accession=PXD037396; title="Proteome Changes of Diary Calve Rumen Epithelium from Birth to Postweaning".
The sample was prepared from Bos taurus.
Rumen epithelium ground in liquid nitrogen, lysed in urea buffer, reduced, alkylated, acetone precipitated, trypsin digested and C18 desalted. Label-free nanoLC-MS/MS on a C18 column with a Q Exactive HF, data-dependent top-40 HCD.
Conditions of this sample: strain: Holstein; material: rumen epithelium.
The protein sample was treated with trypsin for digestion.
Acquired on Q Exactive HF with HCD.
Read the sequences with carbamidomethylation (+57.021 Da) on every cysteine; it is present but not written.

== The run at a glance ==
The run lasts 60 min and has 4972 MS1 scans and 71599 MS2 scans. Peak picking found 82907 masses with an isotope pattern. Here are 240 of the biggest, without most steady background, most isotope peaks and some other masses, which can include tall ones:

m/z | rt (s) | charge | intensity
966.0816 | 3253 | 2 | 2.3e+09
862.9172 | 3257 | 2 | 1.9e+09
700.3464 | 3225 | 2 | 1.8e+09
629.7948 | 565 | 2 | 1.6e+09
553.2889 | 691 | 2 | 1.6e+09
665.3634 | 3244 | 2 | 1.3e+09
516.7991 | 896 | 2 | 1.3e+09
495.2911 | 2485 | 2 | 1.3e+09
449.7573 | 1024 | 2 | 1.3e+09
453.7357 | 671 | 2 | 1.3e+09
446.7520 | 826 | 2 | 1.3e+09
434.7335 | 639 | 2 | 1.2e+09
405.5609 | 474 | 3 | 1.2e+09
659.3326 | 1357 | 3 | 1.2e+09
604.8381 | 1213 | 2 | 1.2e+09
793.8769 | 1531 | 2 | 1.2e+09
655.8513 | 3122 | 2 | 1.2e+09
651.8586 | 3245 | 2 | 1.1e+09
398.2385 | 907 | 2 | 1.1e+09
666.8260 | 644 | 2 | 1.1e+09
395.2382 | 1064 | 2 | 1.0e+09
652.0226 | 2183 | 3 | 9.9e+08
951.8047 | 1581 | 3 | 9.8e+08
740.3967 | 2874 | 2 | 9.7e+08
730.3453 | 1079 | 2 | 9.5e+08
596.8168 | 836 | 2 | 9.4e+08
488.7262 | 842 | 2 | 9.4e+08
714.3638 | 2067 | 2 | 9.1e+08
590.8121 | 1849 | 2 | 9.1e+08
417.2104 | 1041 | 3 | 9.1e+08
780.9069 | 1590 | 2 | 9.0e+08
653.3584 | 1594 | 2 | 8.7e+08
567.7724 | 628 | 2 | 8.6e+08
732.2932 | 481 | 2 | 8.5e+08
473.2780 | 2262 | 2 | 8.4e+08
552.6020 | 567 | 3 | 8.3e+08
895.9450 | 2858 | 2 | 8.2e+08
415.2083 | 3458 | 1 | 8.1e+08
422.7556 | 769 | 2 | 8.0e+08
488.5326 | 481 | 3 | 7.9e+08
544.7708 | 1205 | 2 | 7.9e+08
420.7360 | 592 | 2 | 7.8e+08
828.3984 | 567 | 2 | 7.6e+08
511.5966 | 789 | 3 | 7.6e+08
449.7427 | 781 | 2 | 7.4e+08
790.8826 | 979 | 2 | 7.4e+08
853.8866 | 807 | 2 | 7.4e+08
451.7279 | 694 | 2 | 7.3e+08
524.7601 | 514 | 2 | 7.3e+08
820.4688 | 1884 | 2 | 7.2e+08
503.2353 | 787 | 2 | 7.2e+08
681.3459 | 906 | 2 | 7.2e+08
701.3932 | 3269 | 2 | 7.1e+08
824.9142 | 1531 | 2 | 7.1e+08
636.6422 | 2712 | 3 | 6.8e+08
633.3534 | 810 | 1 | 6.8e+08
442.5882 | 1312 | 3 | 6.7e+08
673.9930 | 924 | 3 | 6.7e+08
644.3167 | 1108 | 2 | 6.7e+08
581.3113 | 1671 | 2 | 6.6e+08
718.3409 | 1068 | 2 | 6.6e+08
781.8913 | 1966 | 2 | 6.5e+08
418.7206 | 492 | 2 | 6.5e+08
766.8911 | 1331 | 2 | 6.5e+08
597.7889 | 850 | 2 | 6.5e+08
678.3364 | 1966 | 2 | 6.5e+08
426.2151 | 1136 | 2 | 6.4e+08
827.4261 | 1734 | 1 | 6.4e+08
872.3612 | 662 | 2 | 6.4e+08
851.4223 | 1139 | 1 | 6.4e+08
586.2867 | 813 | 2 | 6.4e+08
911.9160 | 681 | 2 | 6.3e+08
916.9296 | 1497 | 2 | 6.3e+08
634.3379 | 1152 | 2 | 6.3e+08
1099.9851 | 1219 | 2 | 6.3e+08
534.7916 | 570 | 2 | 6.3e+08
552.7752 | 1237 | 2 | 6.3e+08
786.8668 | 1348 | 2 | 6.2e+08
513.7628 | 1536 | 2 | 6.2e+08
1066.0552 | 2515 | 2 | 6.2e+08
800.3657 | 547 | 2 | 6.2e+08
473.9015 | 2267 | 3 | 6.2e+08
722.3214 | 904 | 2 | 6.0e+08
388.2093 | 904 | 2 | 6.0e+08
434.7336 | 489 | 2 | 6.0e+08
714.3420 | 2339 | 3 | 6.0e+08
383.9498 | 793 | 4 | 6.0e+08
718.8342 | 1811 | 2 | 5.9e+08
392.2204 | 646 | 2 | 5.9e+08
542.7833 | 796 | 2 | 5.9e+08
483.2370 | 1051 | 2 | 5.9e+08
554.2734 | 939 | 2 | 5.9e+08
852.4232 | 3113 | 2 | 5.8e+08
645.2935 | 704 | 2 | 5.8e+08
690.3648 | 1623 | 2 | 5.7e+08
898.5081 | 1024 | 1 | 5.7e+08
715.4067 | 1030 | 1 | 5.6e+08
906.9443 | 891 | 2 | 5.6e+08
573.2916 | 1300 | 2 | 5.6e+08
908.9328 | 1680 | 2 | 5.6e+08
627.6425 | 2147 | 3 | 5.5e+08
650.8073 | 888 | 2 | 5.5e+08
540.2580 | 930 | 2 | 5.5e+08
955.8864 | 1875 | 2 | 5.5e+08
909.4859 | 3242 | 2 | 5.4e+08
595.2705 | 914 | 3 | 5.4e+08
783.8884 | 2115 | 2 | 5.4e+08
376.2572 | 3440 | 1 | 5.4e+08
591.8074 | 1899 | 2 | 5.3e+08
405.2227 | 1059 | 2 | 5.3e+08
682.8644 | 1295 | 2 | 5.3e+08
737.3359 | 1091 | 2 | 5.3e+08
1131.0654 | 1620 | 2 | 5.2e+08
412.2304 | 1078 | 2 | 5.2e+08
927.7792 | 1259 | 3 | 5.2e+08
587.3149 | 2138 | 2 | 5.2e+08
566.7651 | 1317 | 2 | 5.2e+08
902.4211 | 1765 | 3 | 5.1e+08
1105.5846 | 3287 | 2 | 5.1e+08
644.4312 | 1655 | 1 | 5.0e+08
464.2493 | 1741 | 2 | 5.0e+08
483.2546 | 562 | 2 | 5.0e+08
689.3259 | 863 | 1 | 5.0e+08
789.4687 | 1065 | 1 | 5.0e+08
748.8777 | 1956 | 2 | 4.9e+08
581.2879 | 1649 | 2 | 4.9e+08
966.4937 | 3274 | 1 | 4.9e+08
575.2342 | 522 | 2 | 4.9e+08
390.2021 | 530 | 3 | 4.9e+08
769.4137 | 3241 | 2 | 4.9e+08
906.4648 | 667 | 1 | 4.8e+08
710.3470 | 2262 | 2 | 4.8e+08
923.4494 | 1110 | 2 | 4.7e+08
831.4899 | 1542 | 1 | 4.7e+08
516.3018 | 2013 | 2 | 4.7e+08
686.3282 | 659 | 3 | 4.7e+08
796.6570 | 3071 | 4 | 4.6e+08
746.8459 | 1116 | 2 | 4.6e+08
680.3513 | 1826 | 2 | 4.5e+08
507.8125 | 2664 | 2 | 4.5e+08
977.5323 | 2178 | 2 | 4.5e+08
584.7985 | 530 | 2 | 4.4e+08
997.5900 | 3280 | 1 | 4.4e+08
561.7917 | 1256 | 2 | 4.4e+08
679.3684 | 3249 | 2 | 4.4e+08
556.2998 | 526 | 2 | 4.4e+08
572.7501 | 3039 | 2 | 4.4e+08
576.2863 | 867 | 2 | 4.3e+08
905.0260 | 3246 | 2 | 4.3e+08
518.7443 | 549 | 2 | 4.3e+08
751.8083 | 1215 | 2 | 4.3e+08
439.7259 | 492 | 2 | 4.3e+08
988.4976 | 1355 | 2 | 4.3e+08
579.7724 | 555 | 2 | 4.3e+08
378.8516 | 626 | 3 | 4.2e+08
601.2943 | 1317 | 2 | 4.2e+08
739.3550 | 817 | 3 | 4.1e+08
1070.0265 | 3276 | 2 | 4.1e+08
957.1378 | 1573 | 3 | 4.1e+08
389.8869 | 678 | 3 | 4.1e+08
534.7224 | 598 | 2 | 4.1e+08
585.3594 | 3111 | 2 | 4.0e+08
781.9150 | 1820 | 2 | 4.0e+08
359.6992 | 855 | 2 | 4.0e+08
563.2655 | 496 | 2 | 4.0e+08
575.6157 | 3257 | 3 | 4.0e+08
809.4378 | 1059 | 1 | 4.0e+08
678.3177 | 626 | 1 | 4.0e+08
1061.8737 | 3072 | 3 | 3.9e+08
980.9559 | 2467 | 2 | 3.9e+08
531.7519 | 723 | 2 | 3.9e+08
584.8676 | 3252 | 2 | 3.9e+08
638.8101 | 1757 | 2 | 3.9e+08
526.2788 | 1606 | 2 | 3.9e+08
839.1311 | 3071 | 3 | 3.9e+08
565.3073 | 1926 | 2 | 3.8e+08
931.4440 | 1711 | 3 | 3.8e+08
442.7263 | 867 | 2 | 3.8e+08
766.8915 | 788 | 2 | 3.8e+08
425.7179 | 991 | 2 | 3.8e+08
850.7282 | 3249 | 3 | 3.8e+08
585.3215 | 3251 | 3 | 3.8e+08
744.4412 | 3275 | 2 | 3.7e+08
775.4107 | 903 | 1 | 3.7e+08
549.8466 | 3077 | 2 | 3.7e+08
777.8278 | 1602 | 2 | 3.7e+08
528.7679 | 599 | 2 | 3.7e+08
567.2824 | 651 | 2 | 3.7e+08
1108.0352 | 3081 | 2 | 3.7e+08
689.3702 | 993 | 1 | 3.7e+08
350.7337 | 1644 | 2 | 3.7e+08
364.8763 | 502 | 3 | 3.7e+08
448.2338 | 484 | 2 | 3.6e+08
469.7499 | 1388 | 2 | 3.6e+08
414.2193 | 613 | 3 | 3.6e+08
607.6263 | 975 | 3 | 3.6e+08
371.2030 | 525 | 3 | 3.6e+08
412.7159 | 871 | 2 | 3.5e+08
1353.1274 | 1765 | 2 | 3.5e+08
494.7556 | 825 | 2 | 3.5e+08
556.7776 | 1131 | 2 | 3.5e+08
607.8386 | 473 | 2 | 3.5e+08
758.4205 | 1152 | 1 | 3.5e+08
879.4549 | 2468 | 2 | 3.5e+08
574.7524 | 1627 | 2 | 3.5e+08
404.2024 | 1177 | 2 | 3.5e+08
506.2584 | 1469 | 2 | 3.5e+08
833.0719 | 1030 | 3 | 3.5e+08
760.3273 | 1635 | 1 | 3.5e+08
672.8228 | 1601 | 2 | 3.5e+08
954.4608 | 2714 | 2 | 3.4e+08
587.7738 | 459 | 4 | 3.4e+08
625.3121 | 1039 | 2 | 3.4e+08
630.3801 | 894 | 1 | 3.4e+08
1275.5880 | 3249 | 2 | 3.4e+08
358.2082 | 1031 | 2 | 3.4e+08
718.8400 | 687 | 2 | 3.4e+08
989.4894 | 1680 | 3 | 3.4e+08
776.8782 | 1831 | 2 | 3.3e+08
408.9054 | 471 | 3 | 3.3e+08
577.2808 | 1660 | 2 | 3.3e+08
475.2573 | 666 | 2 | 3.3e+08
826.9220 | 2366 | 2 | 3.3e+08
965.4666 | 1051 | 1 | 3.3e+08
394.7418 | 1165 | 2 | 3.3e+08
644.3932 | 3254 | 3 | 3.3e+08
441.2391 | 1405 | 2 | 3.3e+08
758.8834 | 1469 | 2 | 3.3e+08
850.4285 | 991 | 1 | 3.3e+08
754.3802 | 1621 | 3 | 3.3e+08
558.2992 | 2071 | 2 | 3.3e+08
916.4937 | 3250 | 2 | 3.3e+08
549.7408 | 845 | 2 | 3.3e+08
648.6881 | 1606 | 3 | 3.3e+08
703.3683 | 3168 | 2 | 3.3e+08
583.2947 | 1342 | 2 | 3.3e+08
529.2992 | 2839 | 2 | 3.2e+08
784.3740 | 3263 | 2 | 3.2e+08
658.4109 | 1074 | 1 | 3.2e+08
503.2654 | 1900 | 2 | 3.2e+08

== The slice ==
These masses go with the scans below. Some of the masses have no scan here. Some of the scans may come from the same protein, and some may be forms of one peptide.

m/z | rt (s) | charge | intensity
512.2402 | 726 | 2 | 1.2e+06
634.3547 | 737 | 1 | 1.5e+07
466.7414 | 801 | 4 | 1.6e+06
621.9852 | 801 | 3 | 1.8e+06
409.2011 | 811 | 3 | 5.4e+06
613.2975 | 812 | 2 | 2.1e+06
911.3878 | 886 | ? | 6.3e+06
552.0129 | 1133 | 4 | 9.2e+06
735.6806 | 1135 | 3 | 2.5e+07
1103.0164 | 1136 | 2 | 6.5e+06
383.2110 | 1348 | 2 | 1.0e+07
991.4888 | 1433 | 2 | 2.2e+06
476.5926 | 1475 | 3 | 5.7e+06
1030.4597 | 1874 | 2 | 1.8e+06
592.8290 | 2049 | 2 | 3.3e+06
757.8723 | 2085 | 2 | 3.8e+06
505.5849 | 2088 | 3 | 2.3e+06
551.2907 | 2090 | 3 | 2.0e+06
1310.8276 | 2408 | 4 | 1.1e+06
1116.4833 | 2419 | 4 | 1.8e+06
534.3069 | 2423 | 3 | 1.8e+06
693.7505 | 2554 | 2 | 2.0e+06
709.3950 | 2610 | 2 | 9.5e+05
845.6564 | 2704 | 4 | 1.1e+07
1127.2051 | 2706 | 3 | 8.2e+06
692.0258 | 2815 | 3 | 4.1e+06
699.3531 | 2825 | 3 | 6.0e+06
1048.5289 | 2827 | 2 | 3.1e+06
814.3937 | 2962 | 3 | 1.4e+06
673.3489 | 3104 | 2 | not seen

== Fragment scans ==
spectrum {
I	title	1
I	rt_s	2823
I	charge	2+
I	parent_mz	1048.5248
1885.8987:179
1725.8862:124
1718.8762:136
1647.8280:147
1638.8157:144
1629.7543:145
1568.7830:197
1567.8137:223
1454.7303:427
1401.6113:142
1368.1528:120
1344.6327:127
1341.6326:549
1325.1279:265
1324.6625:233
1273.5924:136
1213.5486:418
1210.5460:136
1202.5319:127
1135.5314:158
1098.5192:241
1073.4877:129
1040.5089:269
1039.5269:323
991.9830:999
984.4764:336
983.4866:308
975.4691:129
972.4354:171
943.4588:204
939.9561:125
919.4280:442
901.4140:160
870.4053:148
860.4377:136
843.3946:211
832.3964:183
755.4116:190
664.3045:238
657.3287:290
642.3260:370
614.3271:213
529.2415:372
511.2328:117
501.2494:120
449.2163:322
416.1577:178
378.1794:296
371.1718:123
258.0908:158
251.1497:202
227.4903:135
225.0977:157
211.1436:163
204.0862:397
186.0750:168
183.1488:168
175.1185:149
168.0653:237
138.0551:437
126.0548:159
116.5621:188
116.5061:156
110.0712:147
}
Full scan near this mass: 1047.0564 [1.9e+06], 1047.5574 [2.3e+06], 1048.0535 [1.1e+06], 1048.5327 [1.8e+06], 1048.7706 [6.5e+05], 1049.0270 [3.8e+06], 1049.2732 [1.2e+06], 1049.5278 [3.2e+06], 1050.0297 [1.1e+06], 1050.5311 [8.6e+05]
Peptide: IPCSALLKDDITQAVACAK + a sodium ion in place of a proton (+21.982 Da) (site open) (high, 90%)
Peak annotations:
y3 378.1794
y4 449.2163
y10 1098.5192
y11 1213.5486
y12 1341.6326
y13 1454.7303
y14 1567.8137
y16 1725.8862
y17 1885.8987
y17 2+ 943.4588
y18 2+ 991.9830
b2 211.1436
b3 371.1718
b5 529.2415
b6 642.3260
b7 755.4116
b10 1135.5314
b15 1647.8280
b16 1718.8762
b17 2+ 939.9561
b18 2+ 975.4691
b5-H2O 511.2328
a2 183.1488
a5 501.2494
a6 614.3271
precursor-H2O 2+ 1039.5269
internal PC 258.0908
internal PCSA 416.1577

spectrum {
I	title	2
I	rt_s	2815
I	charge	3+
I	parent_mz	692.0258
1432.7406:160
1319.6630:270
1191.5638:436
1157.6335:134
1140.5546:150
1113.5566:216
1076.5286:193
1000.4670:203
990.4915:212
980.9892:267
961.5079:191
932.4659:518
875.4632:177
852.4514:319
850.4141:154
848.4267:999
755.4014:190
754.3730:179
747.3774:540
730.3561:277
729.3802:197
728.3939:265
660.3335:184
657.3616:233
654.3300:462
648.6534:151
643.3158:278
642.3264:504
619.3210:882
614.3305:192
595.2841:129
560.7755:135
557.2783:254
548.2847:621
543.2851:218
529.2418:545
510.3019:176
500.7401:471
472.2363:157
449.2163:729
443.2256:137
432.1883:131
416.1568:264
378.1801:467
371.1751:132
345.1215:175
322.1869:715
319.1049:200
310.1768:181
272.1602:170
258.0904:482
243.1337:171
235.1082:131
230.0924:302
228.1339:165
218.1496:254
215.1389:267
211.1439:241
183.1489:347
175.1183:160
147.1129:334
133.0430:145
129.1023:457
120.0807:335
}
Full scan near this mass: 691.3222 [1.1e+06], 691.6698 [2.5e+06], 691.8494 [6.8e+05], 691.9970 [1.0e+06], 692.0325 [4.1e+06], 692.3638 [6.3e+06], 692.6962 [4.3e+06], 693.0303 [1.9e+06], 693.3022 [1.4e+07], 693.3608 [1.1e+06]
Compared with scan 1, this peptide measures about 21.98 Da lighter. Recurring here: that scan's b2, b3, b5, b6, y3 and y4. Shifted by that mass: scan 1's b10 to 1113.5566, y10 to 1076.5286, y11 to 1191.5638, y12 to 1319.6630, y13 to 1432.7406.
Peptide: IPCSALLKDDITQAVACAK (very high, 99%)
Peak annotations:
y1 147.1129
y2 218.1496
y3 378.1801
y4 449.2163
y5 548.2847
y6 619.3210
y7 747.3774
y8 848.4267
y9 961.5079
y10 1076.5286
y11 1191.5638
y12 1319.6630
y12 2+ 660.3335
y13 1432.7406
y16 2+ 852.4514
y17 2+ 932.4659
y18 2+ 980.9892
y18 3+ 654.3300
b2 211.1439
b3 371.1751
b5 529.2418
b6 642.3264
b10 1113.5566
b10 2+ 557.2783
y1-H2O 129.1023
y4-NH3 432.1883
y7-NH3 730.3561
a2 183.1489
a6 614.3305
internal IT 215.1389
internal PC 258.0904
internal SAL 272.1602
internal CSA 319.1049
internal PCS 345.1215
internal PCSA 416.1568
internal LKDD 472.2363
imm(C(cam)) 133.0430

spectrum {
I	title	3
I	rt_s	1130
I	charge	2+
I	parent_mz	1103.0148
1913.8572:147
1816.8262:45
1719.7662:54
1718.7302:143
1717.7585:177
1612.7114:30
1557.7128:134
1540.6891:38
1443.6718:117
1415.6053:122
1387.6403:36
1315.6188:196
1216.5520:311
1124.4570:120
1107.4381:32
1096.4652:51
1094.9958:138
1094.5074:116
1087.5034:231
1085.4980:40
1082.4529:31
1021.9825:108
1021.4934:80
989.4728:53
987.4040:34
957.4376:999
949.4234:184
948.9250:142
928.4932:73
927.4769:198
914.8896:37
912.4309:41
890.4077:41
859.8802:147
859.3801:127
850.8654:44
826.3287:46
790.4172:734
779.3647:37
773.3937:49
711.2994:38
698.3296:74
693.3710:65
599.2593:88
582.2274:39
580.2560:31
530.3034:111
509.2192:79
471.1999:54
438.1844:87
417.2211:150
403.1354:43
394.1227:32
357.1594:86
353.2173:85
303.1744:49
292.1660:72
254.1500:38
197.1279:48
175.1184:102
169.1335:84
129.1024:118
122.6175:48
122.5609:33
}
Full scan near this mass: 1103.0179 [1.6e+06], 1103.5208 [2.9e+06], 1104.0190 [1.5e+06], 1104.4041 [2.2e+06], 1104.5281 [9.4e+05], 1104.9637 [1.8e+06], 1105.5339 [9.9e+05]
Peptide: YKPVCNQVECHPYLNQR (very high, 99%)
Peak annotations:
y1 175.1184
y2 303.1744
y3 417.2211
y4 530.3034
y5 693.3710
y6 790.4172
y7 927.4769
y8 1087.5034
y9 1216.5520
y10 1315.6188
y11 1443.6718
y12 1557.7128
y12 2+ 779.3647
y13 1717.7585
y13 2+ 859.3801
y14 1816.8262
y15 1913.8572
y15 2+ 957.4376
y16 2+ 1021.4934
b2 292.1660
b7 890.4077
b8 989.4728
b11 1415.6053
y6-NH3 773.3937
y12-NH3 1540.6891
y13-NH3 2+ 850.8654
y15-NH3 2+ 948.9250
precursor-NH3 2+ 1094.5074
internal PV-CO 169.1335
internal PV 197.1279
internal PVC 357.1594
internal CNQ 403.1354
internal PVCN 471.1999
internal PVCNQ 599.2593
internal PVCNQV 698.3296
y13 2+ isotope 859.8802
y15-NH3 2+ isotope 949.4234

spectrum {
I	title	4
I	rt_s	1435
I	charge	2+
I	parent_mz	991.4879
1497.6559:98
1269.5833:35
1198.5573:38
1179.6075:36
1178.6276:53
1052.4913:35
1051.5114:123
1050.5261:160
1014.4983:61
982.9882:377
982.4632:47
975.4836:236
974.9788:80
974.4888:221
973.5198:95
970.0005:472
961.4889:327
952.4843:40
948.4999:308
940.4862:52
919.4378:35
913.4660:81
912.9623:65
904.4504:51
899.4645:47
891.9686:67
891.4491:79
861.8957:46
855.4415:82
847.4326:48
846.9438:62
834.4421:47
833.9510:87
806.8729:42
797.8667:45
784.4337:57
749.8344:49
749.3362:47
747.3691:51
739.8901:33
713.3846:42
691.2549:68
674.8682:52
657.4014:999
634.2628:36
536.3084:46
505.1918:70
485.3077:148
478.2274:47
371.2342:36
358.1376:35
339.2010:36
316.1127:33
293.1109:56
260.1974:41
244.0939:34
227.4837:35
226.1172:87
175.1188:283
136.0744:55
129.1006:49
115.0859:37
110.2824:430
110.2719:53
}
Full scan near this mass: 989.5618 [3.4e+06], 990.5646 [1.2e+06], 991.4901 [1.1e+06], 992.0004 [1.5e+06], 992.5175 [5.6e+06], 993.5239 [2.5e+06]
Peptide: [-17.0265]-QTYEEGLKHEANNPQLK (very high, 99%)
Peak annotations:
y2 260.1974
y4 485.3077
y6 713.3846
y7 784.4337
y8 913.4660
y9 1050.5261
y10 1178.6276
y12 2+ 674.8682
b4 505.1918
b6 691.2549
b10 1198.5573
b11 1269.5833
b13 1497.6559
b13 2+ 749.3362
b14 2+ 797.8667
b15 2+ 861.8957
y1-H2O 129.1006
y3-NH3 371.2342
b3-H2O 358.1376
precursor-H2O 2+ 982.4632
precursor-NH3 2+ 982.9882
internal EEG 316.1127
internal PQL 339.2010
imm(Y) 136.0744
b13 2+ isotope 749.8344

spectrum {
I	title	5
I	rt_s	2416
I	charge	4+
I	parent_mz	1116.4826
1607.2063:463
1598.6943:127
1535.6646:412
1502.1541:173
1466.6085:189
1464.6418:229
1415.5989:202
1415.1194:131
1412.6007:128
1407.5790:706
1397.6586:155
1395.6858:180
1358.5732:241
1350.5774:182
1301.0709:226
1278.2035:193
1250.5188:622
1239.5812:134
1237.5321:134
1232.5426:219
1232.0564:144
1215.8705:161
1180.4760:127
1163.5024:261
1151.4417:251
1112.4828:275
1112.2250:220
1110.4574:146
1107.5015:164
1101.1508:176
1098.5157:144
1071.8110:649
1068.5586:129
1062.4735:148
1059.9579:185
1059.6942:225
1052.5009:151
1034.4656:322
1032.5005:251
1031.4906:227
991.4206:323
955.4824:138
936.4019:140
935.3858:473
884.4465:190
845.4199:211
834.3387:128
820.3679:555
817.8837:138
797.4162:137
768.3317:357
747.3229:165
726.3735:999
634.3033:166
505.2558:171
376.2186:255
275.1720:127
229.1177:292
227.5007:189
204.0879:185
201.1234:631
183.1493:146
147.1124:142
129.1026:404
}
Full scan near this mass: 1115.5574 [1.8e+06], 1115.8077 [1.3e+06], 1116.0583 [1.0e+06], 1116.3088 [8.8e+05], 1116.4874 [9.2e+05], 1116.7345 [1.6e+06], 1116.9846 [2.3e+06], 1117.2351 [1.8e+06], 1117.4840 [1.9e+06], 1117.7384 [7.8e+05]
Peptide: DISTSKDEDCVPLGGECHEDDINELVKEDEVDGEEETQK (very high, 99%)
Peak annotations:
y1 147.1124
y2 275.1720
y3 376.2186
y4 505.2558
y5 634.3033
y7 820.3679
y8 935.3858
y9 1034.4656
y10 1163.5024
y12 1407.5790
y13 1535.6646
y13 2+ 768.3317
y14 2+ 817.8837
y18 2+ 1052.5009
y21 2+ 1232.0564
y26 2+ 1502.1541
y28 2+ 1607.2063
y28 3+ 1071.8110
b2 229.1177
b9 991.4206
b10 1151.4417
b11 1250.5188
b21 2+ 1180.4760
b24 2+ 1358.5732
b25 2+ 1415.1194
b26 2+ 1464.6418
b28 3+ 1062.4735
y1-H2O 129.1026
y28-NH3 2+ 1598.6943
a2 201.1234
precursor-NH3 4+ 1112.2250
precursor-NH3 4+ isotope 1112.4828

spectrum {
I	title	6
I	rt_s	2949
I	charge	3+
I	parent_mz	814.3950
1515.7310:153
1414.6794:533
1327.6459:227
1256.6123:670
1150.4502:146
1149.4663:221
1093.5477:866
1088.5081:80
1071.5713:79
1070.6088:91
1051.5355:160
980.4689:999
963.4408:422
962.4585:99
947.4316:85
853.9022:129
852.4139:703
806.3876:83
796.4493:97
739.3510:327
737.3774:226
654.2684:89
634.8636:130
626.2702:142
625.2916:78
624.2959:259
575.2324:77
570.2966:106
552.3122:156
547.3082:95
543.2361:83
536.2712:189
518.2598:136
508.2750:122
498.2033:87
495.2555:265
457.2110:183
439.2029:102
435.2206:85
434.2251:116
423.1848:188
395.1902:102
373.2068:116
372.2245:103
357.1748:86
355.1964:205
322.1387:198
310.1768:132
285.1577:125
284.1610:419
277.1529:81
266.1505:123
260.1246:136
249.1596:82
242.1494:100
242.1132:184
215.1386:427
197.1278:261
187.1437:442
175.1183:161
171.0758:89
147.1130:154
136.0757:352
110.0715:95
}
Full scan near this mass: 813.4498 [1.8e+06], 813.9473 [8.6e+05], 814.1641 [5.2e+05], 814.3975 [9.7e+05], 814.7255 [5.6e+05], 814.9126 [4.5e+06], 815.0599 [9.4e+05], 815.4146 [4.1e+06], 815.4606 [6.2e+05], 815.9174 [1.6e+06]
Peptide: GNPHEM[+15.9949]KITSAYLQDIENAYK as its M+3 isotope (moderate, 65%); else GNP[+15.9949]HEMKITSAYLQDIENAYK as its M+3 isotope (very low, 25%)
Positional isomers that this scan does not fully resolve.
Peak annotations, assuming the first:
y1 147.1130
y2 310.1768
y4 495.2555
y5 624.2959
y6 737.3774
y7 852.4139
y8 980.4689
y9 1093.5477
y10 1256.6123
y11 1327.6459
y12 1414.6794
y13 1515.7310
y8-H2O 962.4585
y8-NH3 963.4408
y14-NH3 2+ 806.3876
internal IT-CO 187.1437
internal IT-H2O 197.1278
internal IT 215.1386
internal TSA-H2O 242.1132
internal LQ 242.1494
internal YL-CO 249.1596
internal TSA 260.1246
internal YL 277.1529
internal SAY 322.1387
internal LQD 357.1748
internal ITSA 373.2068
internal TSAY 423.1848
internal SAYL 435.2206
internal EM[+15.9949]KI 518.2598
imm(H) 110.0715
imm(Y) 136.0757

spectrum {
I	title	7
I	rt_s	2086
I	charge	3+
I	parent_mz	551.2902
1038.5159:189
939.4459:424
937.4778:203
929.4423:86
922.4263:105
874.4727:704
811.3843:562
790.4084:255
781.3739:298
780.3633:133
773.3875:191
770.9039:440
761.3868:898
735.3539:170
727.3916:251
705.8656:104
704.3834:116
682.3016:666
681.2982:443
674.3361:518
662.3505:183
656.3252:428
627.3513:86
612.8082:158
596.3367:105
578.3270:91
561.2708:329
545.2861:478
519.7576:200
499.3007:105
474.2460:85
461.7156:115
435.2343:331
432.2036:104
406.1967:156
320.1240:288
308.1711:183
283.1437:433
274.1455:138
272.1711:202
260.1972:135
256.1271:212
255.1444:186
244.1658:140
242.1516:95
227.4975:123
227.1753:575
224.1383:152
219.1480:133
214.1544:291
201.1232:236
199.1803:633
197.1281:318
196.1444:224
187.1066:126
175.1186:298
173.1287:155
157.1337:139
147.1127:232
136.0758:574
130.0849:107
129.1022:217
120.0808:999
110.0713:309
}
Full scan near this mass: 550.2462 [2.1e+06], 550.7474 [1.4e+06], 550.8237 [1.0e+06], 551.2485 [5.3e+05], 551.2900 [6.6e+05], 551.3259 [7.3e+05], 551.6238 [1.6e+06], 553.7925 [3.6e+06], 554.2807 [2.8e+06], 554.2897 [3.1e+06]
Peptide: QLVSSVVQHELCPR (very high, 99%)
Peak annotations:
y1 175.1186
y2 272.1711
y3 432.2036
y4 545.2861
y5 674.3361
y6 811.3843
y6 2+ 406.1967
y7 939.4459
y8 1038.5159
y8 2+ 519.7576
y10 2+ 612.8082
y11 2+ 656.3252
y12 2+ 705.8656
b2 242.1516
y2-NH3 255.1444
y7-NH3 922.4263
y7-NH3 2+ 461.7156
b2-H2O 224.1383
b6-H2O 596.3367
a2 214.1544
imm(H) 110.0713

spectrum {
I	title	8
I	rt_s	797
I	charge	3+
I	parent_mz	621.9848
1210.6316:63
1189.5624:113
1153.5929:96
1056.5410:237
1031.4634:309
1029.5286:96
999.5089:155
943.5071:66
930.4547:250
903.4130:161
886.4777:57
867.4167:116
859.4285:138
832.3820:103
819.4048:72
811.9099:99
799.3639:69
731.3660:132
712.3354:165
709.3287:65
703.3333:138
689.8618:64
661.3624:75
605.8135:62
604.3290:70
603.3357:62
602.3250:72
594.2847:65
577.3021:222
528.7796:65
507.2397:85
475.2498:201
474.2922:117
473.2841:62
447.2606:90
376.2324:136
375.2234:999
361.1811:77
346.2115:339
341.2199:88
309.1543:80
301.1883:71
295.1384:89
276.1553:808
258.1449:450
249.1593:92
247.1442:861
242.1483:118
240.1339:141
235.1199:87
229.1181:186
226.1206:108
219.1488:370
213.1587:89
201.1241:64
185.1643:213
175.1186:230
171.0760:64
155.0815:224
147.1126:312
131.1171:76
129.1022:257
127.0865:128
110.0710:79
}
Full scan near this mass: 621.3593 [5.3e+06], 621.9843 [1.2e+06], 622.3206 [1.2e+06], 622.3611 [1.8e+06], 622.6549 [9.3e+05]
Peptide: LQAKPHCVAQEEQGLR (very high, 99%)
Peak annotations:
y1 175.1186
y4 473.2841
y5 602.3250
y6 731.3660
y7 859.4285
y8 930.4547
y9 1029.5286
y10 1189.5624
y12 2+ 712.3354
y14 2+ 811.9099
b2 242.1483
y12-H2O 2+ 703.3333
y15-NH3 2+ 867.4167
imm(H) 110.0710

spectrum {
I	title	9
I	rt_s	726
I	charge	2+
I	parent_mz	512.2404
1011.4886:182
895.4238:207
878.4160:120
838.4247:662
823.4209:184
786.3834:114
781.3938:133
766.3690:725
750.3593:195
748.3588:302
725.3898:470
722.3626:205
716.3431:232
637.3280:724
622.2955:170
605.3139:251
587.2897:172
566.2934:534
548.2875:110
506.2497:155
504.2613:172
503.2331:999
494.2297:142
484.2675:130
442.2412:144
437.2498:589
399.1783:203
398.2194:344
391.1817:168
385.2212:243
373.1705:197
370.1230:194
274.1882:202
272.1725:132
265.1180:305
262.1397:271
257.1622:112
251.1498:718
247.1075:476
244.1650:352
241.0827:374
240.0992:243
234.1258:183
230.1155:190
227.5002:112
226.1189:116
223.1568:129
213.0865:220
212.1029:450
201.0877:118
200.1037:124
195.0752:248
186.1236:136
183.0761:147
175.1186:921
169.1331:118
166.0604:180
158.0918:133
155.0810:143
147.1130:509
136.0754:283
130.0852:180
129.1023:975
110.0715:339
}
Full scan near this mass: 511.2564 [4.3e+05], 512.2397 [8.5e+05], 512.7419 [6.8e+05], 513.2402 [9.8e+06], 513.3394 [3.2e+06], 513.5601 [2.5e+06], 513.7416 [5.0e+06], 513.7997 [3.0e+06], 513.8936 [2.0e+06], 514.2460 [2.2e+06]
Peptide: QEEAEYVR (very high, 99%)
Peak annotations:
y1 175.1186
y2 274.1882
y3 437.2498
y4 566.2934
y5 637.3280
y6 766.3690
y7 895.4238
y1-NH3 158.0918
y2-NH3 257.1622
y4-H2O 548.2875
y6-H2O 748.3588
b2-H2O 240.0992
b2-NH3 241.0827
b3-NH3 370.1230
a2 230.1155
precursor-H2O 2+ 503.2331
imm(Y) 136.0754

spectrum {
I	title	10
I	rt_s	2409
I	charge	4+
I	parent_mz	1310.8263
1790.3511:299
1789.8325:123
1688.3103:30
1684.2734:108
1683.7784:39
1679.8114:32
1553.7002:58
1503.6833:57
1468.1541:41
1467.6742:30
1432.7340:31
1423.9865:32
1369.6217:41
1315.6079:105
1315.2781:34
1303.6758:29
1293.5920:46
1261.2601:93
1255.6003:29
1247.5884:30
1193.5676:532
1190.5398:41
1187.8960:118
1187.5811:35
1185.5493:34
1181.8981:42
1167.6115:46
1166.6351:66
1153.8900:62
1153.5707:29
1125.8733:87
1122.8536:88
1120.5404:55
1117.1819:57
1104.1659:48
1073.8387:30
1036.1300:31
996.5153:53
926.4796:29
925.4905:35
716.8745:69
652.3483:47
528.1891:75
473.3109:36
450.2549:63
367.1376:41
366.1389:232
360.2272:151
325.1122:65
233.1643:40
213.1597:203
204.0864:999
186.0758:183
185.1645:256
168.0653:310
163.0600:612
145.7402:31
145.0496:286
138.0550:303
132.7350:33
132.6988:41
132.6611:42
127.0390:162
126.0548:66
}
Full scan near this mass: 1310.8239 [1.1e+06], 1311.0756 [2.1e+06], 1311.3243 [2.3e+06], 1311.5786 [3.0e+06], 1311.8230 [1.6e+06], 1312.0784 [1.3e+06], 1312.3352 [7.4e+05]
Peptide: VIFITANEANHNSN[+1864.6342]TTTDEHGLAQFSITTTK (high, 90%)
Peak annotations:
y4 450.2549
y8 925.4905
y11 1166.6351
y12 1303.6758
y12 2+ 652.3483
y13 1432.7340
y13 2+ 716.8745
b2 213.1597
b3 360.2272
b4 473.3109
b22 2+ 1190.5398
a2 185.1645
HexNAc fragment oxonium 138.0550
HexNAc-2H2O oxonium 168.0653
HexNAc-H2O oxonium 186.0758
HexNAc oxonium 204.0864
HexHexNAc oxonium 366.1389
Hex2HexNAc oxonium 528.1891
Y0 3+ 1125.8733
Y1 3+ 1193.5676
Y2 3+ 1261.2601
Y3 3+ 1315.2781
Y0 2+ 1688.3103
Y1 2+ 1789.8325
Y3 3+ isotope 1315.6079

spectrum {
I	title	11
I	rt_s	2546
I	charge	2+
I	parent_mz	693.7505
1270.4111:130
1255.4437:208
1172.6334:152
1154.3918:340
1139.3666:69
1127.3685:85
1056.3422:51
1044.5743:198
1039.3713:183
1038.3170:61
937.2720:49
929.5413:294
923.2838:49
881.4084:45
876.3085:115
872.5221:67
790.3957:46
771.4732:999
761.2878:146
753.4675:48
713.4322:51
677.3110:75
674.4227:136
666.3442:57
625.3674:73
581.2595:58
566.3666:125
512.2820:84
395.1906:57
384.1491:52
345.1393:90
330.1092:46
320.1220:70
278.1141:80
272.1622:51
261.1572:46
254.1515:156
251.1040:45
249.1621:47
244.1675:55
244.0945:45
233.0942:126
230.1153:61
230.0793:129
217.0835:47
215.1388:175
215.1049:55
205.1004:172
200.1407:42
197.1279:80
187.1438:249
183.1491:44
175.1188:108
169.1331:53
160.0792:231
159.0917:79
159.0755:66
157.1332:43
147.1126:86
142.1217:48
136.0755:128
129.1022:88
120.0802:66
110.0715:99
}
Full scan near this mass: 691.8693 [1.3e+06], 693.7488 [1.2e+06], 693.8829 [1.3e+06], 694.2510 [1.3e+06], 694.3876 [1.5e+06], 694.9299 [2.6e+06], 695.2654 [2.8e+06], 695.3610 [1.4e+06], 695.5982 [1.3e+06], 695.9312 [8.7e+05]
Peptide: MTDYDCEFANV plus a sodium ion in place of a proton (+21.982 Da), site not determined (high, 90%)
Peak annotations:
y6 761.2878
y7 876.3085
y8 1039.3713
y9 1154.3918
y10 1255.4437
b2 233.0942
b7 937.2720
y2-NH3 215.1049
b3-H2O 330.1092
a2 205.1004
a3 320.1220
imm(F) 120.0802
imm(Y) 136.0755

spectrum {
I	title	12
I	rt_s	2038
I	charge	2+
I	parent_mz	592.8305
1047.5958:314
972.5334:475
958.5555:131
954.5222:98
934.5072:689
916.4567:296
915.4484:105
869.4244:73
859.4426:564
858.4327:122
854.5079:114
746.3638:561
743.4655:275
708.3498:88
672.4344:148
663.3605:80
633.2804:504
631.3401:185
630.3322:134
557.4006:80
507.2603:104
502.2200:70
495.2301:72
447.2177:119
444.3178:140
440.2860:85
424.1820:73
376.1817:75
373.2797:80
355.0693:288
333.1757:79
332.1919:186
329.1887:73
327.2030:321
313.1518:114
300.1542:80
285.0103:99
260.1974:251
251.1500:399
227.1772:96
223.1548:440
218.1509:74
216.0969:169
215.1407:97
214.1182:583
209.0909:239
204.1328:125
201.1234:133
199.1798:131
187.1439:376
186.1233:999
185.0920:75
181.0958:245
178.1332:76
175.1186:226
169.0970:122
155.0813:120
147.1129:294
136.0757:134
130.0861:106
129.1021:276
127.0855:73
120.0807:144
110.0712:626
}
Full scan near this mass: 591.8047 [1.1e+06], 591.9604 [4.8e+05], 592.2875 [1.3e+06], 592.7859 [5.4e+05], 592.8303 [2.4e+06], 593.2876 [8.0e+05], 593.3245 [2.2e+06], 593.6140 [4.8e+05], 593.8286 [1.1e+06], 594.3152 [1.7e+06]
Peptide: EPSQADIALLK (high, 90%)
Peak annotations:
y1 147.1129
y2 260.1974
y3 373.2797
y4 444.3178
y5 557.4006
y6 672.4344
y7 743.4655
y9 958.5555
y1-H2O 129.1021
y1-NH3 130.0861
b2-H2O 209.0909
b4-H2O 424.1820

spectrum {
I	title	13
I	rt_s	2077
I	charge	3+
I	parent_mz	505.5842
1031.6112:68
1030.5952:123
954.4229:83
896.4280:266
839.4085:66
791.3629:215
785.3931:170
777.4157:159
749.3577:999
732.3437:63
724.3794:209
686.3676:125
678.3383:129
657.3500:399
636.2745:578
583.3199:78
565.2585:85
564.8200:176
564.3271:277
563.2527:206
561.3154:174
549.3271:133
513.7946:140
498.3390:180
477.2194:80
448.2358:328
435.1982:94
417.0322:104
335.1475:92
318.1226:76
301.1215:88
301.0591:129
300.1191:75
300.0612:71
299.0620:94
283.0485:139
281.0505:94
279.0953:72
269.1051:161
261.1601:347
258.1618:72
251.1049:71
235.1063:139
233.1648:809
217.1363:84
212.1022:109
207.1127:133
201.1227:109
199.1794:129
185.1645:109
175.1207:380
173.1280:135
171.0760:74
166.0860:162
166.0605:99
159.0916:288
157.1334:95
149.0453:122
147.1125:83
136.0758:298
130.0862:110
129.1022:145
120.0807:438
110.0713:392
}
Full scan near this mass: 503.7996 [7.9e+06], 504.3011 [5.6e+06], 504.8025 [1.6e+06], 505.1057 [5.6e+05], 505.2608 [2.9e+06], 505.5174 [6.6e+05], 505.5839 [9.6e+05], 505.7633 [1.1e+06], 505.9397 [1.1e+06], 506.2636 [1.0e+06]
Peptide: YRDQIDYIICR (very high, 99%)
Peak annotations:
y1 175.1207
y2 335.1475
y3 448.2358
y4 561.3154
y5 724.3794
y6 839.4085
b3 435.1982
b4 563.2527
b6 791.3629
b7 954.4229
y2-NH3 318.1226
imm(Y) 136.0758

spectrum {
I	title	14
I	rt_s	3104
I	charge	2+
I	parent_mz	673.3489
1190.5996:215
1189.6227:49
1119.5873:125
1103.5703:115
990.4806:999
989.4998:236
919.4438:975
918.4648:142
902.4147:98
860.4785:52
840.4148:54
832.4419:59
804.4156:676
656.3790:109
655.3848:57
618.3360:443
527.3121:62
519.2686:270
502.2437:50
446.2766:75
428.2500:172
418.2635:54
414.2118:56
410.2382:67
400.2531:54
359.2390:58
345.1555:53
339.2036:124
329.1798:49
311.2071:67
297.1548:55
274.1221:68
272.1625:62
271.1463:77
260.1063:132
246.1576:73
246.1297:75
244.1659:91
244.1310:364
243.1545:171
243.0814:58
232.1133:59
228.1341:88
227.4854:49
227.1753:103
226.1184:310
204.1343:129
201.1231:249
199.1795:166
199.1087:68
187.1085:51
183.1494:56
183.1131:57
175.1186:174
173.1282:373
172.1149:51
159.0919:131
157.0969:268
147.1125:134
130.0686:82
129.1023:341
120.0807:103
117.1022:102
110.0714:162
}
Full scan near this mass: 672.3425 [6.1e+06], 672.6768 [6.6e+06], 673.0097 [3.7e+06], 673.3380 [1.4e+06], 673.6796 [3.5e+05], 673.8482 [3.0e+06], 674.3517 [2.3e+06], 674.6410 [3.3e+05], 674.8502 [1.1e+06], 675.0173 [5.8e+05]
Peptide: GVSLANWVCLAR (high, 90%)
Peak annotations:
y1 175.1186
y2 246.1576
y3 359.2390
y4 519.2686
y5 618.3360
y6 804.4156
y7 918.4648
y8 989.4998
y10 1189.6227
b2 157.0969
b3 244.1310
b5 428.2500
y4-NH3 502.2437
b3-H2O 226.1184
b4-H2O 339.2036
b5-H2O 410.2382
a2 129.1023
a5 400.2531
internal SLA 272.1625
imm(W) 159.0919

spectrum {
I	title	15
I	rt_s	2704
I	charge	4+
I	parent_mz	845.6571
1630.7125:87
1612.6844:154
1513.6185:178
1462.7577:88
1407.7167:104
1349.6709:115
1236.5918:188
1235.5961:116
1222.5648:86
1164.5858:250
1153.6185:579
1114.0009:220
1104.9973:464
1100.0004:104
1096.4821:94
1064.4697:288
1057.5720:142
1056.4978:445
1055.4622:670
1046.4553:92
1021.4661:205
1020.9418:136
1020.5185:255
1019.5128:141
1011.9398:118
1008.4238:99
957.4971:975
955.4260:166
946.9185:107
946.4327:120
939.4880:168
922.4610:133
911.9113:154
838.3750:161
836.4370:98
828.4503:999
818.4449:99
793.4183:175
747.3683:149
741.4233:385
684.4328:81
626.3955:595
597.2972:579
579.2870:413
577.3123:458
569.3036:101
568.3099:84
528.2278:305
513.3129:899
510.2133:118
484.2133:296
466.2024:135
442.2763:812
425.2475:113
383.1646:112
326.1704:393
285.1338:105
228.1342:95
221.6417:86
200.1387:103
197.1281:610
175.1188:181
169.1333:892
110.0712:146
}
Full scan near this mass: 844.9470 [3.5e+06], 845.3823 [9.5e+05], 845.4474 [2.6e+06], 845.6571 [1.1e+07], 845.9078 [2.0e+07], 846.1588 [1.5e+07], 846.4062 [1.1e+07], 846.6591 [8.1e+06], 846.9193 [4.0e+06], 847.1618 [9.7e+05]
Peptide: SGTHTLPVEQGDMQGHFSMSVPVESDIAPVAR (very high, 99%)
Peak annotations:
y1 175.1188
y4 442.2763
y4 2+ 221.6417
y5 513.3129
y6 626.3955
y7 741.4233
y8 828.4503
y9 957.4971
y11 1153.6185
y11 2+ 577.3123
b4 383.1646
b5 484.2133
b6 597.2972
b8 793.4183
b9 922.4610
b12 1222.5648
b16 2+ 838.3750
b17 2+ 911.9113
b18 2+ 955.4260
b19 2+ 1020.9418
b20 2+ 1064.4697
b21 2+ 1114.0009
y4-NH3 425.2475
y9-H2O 939.4880
y11-H2O 2+ 568.3099
b5-H2O 466.2024
b6-H2O 579.2870
b18-NH3 2+ 946.9185
b19-H2O 2+ 1011.9398
b20-H2O 2+ 1055.4622
b21-H2O 2+ 1104.9973
a6 569.3036
internal PV-CO 169.1333
internal PV 197.1281
internal HF 285.1338
internal PVE 326.1704
internal PVESD 528.2278
imm(H) 110.0712

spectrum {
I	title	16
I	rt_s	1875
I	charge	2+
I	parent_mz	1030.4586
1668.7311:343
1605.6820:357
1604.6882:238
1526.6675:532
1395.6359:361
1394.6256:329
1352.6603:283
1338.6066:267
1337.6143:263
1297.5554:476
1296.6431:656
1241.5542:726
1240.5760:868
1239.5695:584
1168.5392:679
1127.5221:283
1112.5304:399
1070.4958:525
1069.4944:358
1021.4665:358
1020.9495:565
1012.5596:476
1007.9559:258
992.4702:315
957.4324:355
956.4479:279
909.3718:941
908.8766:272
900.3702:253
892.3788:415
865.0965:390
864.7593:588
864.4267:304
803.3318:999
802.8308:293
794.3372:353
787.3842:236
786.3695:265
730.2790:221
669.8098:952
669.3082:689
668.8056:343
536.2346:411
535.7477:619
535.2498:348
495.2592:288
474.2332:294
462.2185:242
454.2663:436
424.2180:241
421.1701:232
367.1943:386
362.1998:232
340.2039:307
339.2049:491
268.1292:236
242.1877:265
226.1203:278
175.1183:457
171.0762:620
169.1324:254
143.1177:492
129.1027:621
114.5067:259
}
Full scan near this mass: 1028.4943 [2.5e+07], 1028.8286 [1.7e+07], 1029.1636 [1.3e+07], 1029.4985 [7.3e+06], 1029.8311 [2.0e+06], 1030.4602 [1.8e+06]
Peptide: FSGELN[+0.9840]NEGCFSQQVNTK (very low, 35%); else FSGELNN[+0.9840]EGCFSQQVNTK (very low, 20%)
Positional isomers that this scan does not fully resolve.
Peak annotations, assuming the first:
y3 362.1998
y10 1168.5392
y13 1526.6675
b4 421.1701
b8 892.3788
y1-H2O 129.1027
y7-NH3 787.3842
y12-NH3 1394.6256
precursor-H2O 2+ 1021.4665
y12-NH3 isotope 1395.6359

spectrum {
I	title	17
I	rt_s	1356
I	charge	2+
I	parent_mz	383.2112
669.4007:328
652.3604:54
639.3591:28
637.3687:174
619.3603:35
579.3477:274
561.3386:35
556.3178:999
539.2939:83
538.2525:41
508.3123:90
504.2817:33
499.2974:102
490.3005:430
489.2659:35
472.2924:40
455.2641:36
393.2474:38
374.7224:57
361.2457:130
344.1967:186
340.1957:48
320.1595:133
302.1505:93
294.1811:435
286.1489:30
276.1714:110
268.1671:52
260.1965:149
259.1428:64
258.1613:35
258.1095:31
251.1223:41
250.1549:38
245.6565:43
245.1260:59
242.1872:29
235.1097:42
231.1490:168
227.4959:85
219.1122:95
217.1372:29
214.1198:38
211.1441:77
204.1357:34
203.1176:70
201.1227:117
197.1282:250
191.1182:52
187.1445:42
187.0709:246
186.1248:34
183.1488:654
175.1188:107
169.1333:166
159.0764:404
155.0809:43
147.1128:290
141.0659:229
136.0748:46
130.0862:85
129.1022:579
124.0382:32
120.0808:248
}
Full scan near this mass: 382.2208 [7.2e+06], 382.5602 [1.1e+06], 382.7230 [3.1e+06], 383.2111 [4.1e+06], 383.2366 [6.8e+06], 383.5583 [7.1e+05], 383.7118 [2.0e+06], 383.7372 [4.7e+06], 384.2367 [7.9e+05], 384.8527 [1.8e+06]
Peptide: GEAFTLK (moderate, 80%)
Peak annotations:
y1 147.1128
y2 260.1965
y3 361.2457
y4 508.3123
y5 579.3477
b2 187.0709
b3 258.1095
y1-H2O 129.1022
y1-NH3 130.0862
y2-H2O 242.1872
y4-H2O 490.3005
y4-H2O 2+ 245.6565
y5-H2O 561.3386
a2 159.0764
internal AFT-H2O 302.1505
internal AFT 320.1595
imm(F) 120.0808

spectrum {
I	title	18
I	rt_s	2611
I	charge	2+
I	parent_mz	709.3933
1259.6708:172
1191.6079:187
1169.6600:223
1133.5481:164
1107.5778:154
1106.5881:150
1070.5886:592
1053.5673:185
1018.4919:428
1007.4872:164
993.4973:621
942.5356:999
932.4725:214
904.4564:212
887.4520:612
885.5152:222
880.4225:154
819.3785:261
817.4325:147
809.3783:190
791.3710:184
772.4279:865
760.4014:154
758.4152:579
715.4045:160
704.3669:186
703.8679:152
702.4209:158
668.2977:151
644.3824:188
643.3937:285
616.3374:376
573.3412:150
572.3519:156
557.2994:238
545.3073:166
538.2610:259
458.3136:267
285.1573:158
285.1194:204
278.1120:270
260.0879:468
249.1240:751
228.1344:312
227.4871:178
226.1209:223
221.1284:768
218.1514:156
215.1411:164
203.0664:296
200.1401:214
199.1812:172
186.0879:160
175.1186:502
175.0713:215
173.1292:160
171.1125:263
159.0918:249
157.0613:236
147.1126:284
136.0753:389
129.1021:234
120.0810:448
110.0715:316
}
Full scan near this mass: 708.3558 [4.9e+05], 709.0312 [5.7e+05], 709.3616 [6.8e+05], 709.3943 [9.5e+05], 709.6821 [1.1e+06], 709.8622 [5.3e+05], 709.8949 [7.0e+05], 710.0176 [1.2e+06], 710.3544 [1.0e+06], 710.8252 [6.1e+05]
Peptide: TFVQGLGVAGDVVR (very high, 99%)
Peak annotations:
y1 175.1186
y5 545.3073
y6 616.3374
y7 715.4045
y8 772.4279
y9 885.5152
y10 942.5356
y11 1070.5886
y12 1169.6600
b2 249.1240
y11-NH3 1053.5673
a2 221.1284
internal GLG 228.1344
internal VQG 285.1573
imm(F) 120.0810

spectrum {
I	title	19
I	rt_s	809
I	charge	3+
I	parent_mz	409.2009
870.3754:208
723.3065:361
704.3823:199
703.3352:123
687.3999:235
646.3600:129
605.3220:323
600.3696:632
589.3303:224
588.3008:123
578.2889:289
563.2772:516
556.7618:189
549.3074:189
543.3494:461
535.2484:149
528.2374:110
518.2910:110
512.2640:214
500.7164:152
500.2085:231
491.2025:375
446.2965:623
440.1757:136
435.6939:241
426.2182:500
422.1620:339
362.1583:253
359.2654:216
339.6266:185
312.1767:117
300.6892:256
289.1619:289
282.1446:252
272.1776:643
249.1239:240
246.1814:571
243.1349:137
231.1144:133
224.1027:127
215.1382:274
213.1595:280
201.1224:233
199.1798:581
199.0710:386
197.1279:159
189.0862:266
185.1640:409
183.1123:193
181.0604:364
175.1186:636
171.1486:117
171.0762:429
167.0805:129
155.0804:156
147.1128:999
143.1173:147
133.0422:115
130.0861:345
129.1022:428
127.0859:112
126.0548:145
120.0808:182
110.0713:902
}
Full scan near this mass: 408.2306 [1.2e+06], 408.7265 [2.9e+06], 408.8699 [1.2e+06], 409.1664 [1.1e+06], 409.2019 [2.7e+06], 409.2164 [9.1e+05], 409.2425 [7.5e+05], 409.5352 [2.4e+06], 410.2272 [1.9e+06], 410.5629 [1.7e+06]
Peptide: LIEFCHHNR (very high, 99%)
Peak annotations:
y1 175.1186
y2 289.1619
y3 426.2182
y4 563.2772
y4 2+ 282.1446
y5 723.3065
y5 2+ 362.1583
y6 870.3754
y6 2+ 435.6939
y7 2+ 500.2085
y8 2+ 556.7618
y7-H2O 2+ 491.2025
a2 199.1798
imm(H) 110.0713
imm(F) 120.0808
imm(C(cam)) 133.0422

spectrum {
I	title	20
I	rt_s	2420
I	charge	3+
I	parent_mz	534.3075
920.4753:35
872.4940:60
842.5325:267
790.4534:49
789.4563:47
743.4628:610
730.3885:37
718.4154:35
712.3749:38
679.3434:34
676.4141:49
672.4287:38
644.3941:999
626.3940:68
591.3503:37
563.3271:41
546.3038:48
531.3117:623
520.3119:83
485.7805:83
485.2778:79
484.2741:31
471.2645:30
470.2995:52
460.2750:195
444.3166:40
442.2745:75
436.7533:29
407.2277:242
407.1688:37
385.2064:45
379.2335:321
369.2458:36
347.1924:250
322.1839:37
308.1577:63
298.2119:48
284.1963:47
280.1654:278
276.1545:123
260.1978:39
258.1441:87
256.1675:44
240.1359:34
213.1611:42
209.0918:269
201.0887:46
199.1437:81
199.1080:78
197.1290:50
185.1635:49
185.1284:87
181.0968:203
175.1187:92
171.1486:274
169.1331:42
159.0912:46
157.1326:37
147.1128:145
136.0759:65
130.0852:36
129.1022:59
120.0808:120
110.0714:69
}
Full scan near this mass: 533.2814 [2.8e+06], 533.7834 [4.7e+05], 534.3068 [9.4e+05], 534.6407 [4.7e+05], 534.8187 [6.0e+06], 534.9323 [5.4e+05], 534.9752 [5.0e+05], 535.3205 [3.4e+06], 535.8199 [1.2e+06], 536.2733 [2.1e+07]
Against scan 12, this peptide measures about 416.25 Da heavier. Recurring here: that scan's y1, y2, y4, y6 and y7.
Peptide: LFREPSQADIALLK (very high, 99%)
Peak annotations:
y1 147.1128
y2 260.1978
y4 444.3166
y6 672.4287
y7 743.4628
b4 546.3038
b5 2+ 322.1839
b6 730.3885
y1-H2O 129.1022
y1-NH3 130.0852
y9-NH3 2+ 471.2645
b6-H2O 712.3749
imm(F) 120.0808
Likely also present: EPVVLALAEK (2+), giving y2 276.1545, y3 347.1924, y4 460.2750, y5 531.3117, y6 644.3941, y8 842.5325

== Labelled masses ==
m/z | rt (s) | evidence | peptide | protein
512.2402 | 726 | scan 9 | QEEAEYVR | CRK
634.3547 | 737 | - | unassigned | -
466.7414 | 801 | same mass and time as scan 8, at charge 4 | LQAKPHCVAQEEQGLR | PFAS
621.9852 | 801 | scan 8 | LQAKPHCVAQEEQGLR | PFAS
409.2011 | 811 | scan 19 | LIEFCHHNR | CFDP2
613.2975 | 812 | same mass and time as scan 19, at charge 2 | LIEFCHHNR | CFDP2
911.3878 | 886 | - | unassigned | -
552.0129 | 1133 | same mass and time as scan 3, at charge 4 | YKPVCNQVECHPYLNQR | Aldo-keto reductase family 1 member C4 (G3X7D7)
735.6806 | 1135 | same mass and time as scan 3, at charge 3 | YKPVCNQVECHPYLNQR | Aldo-keto reductase family 1 member C4 (G3X7D7)
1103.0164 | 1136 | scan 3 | YKPVCNQVECHPYLNQR | Aldo-keto reductase family 1 member C4 (G3X7D7)
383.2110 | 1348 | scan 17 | GEAFTLK (uncertain) | A2M, if the peptide is right
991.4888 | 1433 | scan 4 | [-17.0265]-QTYEEGLKHEANNPQLK | STIP1
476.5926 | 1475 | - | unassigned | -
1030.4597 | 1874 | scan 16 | FSGELN[+0.9840]NEGCFSQQVNTK (only a guess) | A2M, if the peptide is right
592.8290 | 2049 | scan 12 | EPSQADIALLK | PLG
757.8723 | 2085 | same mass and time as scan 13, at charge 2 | YRDQIDYIICR | CFDP2
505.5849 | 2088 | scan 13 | YRDQIDYIICR | CFDP2
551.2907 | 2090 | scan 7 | QLVSSVVQHELCPR | SPLUNC2A
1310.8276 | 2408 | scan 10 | VIFITANEANHNSN[+1864.6342]TTTDEHGLAQFSITTTK | A2M
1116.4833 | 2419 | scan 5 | DISTSKDEDCVPLGGECHEDDINELVKEDEVDGEEETQK | CFDP2
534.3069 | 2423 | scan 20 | LFREPSQADIALLK | PLG
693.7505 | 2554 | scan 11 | MTDYDCEFANV with a sodium ion in place of a proton (+21.982 Da) (unlocalised) | DPT
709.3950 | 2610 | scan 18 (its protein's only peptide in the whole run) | TFVQGLGVAGDVVR | GPC1 (rests on one peptide)
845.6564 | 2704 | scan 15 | SGTHTLPVEQGDMQGHFSMSVPVESDIAPVAR | A2M
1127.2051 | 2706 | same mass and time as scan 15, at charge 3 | SGTHTLPVEQGDMQGHFSMSVPVESDIAPVAR | A2M
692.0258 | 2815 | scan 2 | IPCSALLKDDITQAVACAK | Lysozyme C, milk isozyme (Q6B411)
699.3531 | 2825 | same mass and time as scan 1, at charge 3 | IPCSALLKDDITQAVACAK plus a sodium ion in place of a proton (+21.982 Da), site not determined | Lysozyme C, milk isozyme (Q6B411)
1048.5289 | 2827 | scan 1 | IPCSALLKDDITQAVACAK plus a sodium ion in place of a proton (+21.982 Da), site not determined | Lysozyme C, milk isozyme (Q6B411)
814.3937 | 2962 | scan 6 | GNPHEM[+15.9949]KITSAYLQDIENAYK as its M+3 isotope (site uncertain) | NDUFA10
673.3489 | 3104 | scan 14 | GVSLANWVCLAR | Lysozyme C, milk isozyme (Q6B411)

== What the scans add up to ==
- Scans 1, 2 and 14: 2 peptides of Lysozyme C, milk isozyme (Q6B411). These scans cover residues 40-51 and 97-115 of its 148 residues.
- Scans 5, 13 and 19: 3 peptides of Craniofacial development protein 2 (CFDP2, O02751). These scans cover residues 8-46, 411-419 and 444-454 of its 592 residues.
- Scans 10 and 15: 2 peptides of Alpha-2-macroglobulin (A2M, Q7SIH1). These scans cover residues 383-413 and 508-539 of its 1510 residues. Scans 16 and 17 may belong here too.
- Scans 12 and 20: 2 peptides of Plasminogen (PLG, P06868). These scans cover residues 659-672 of its 812 residues.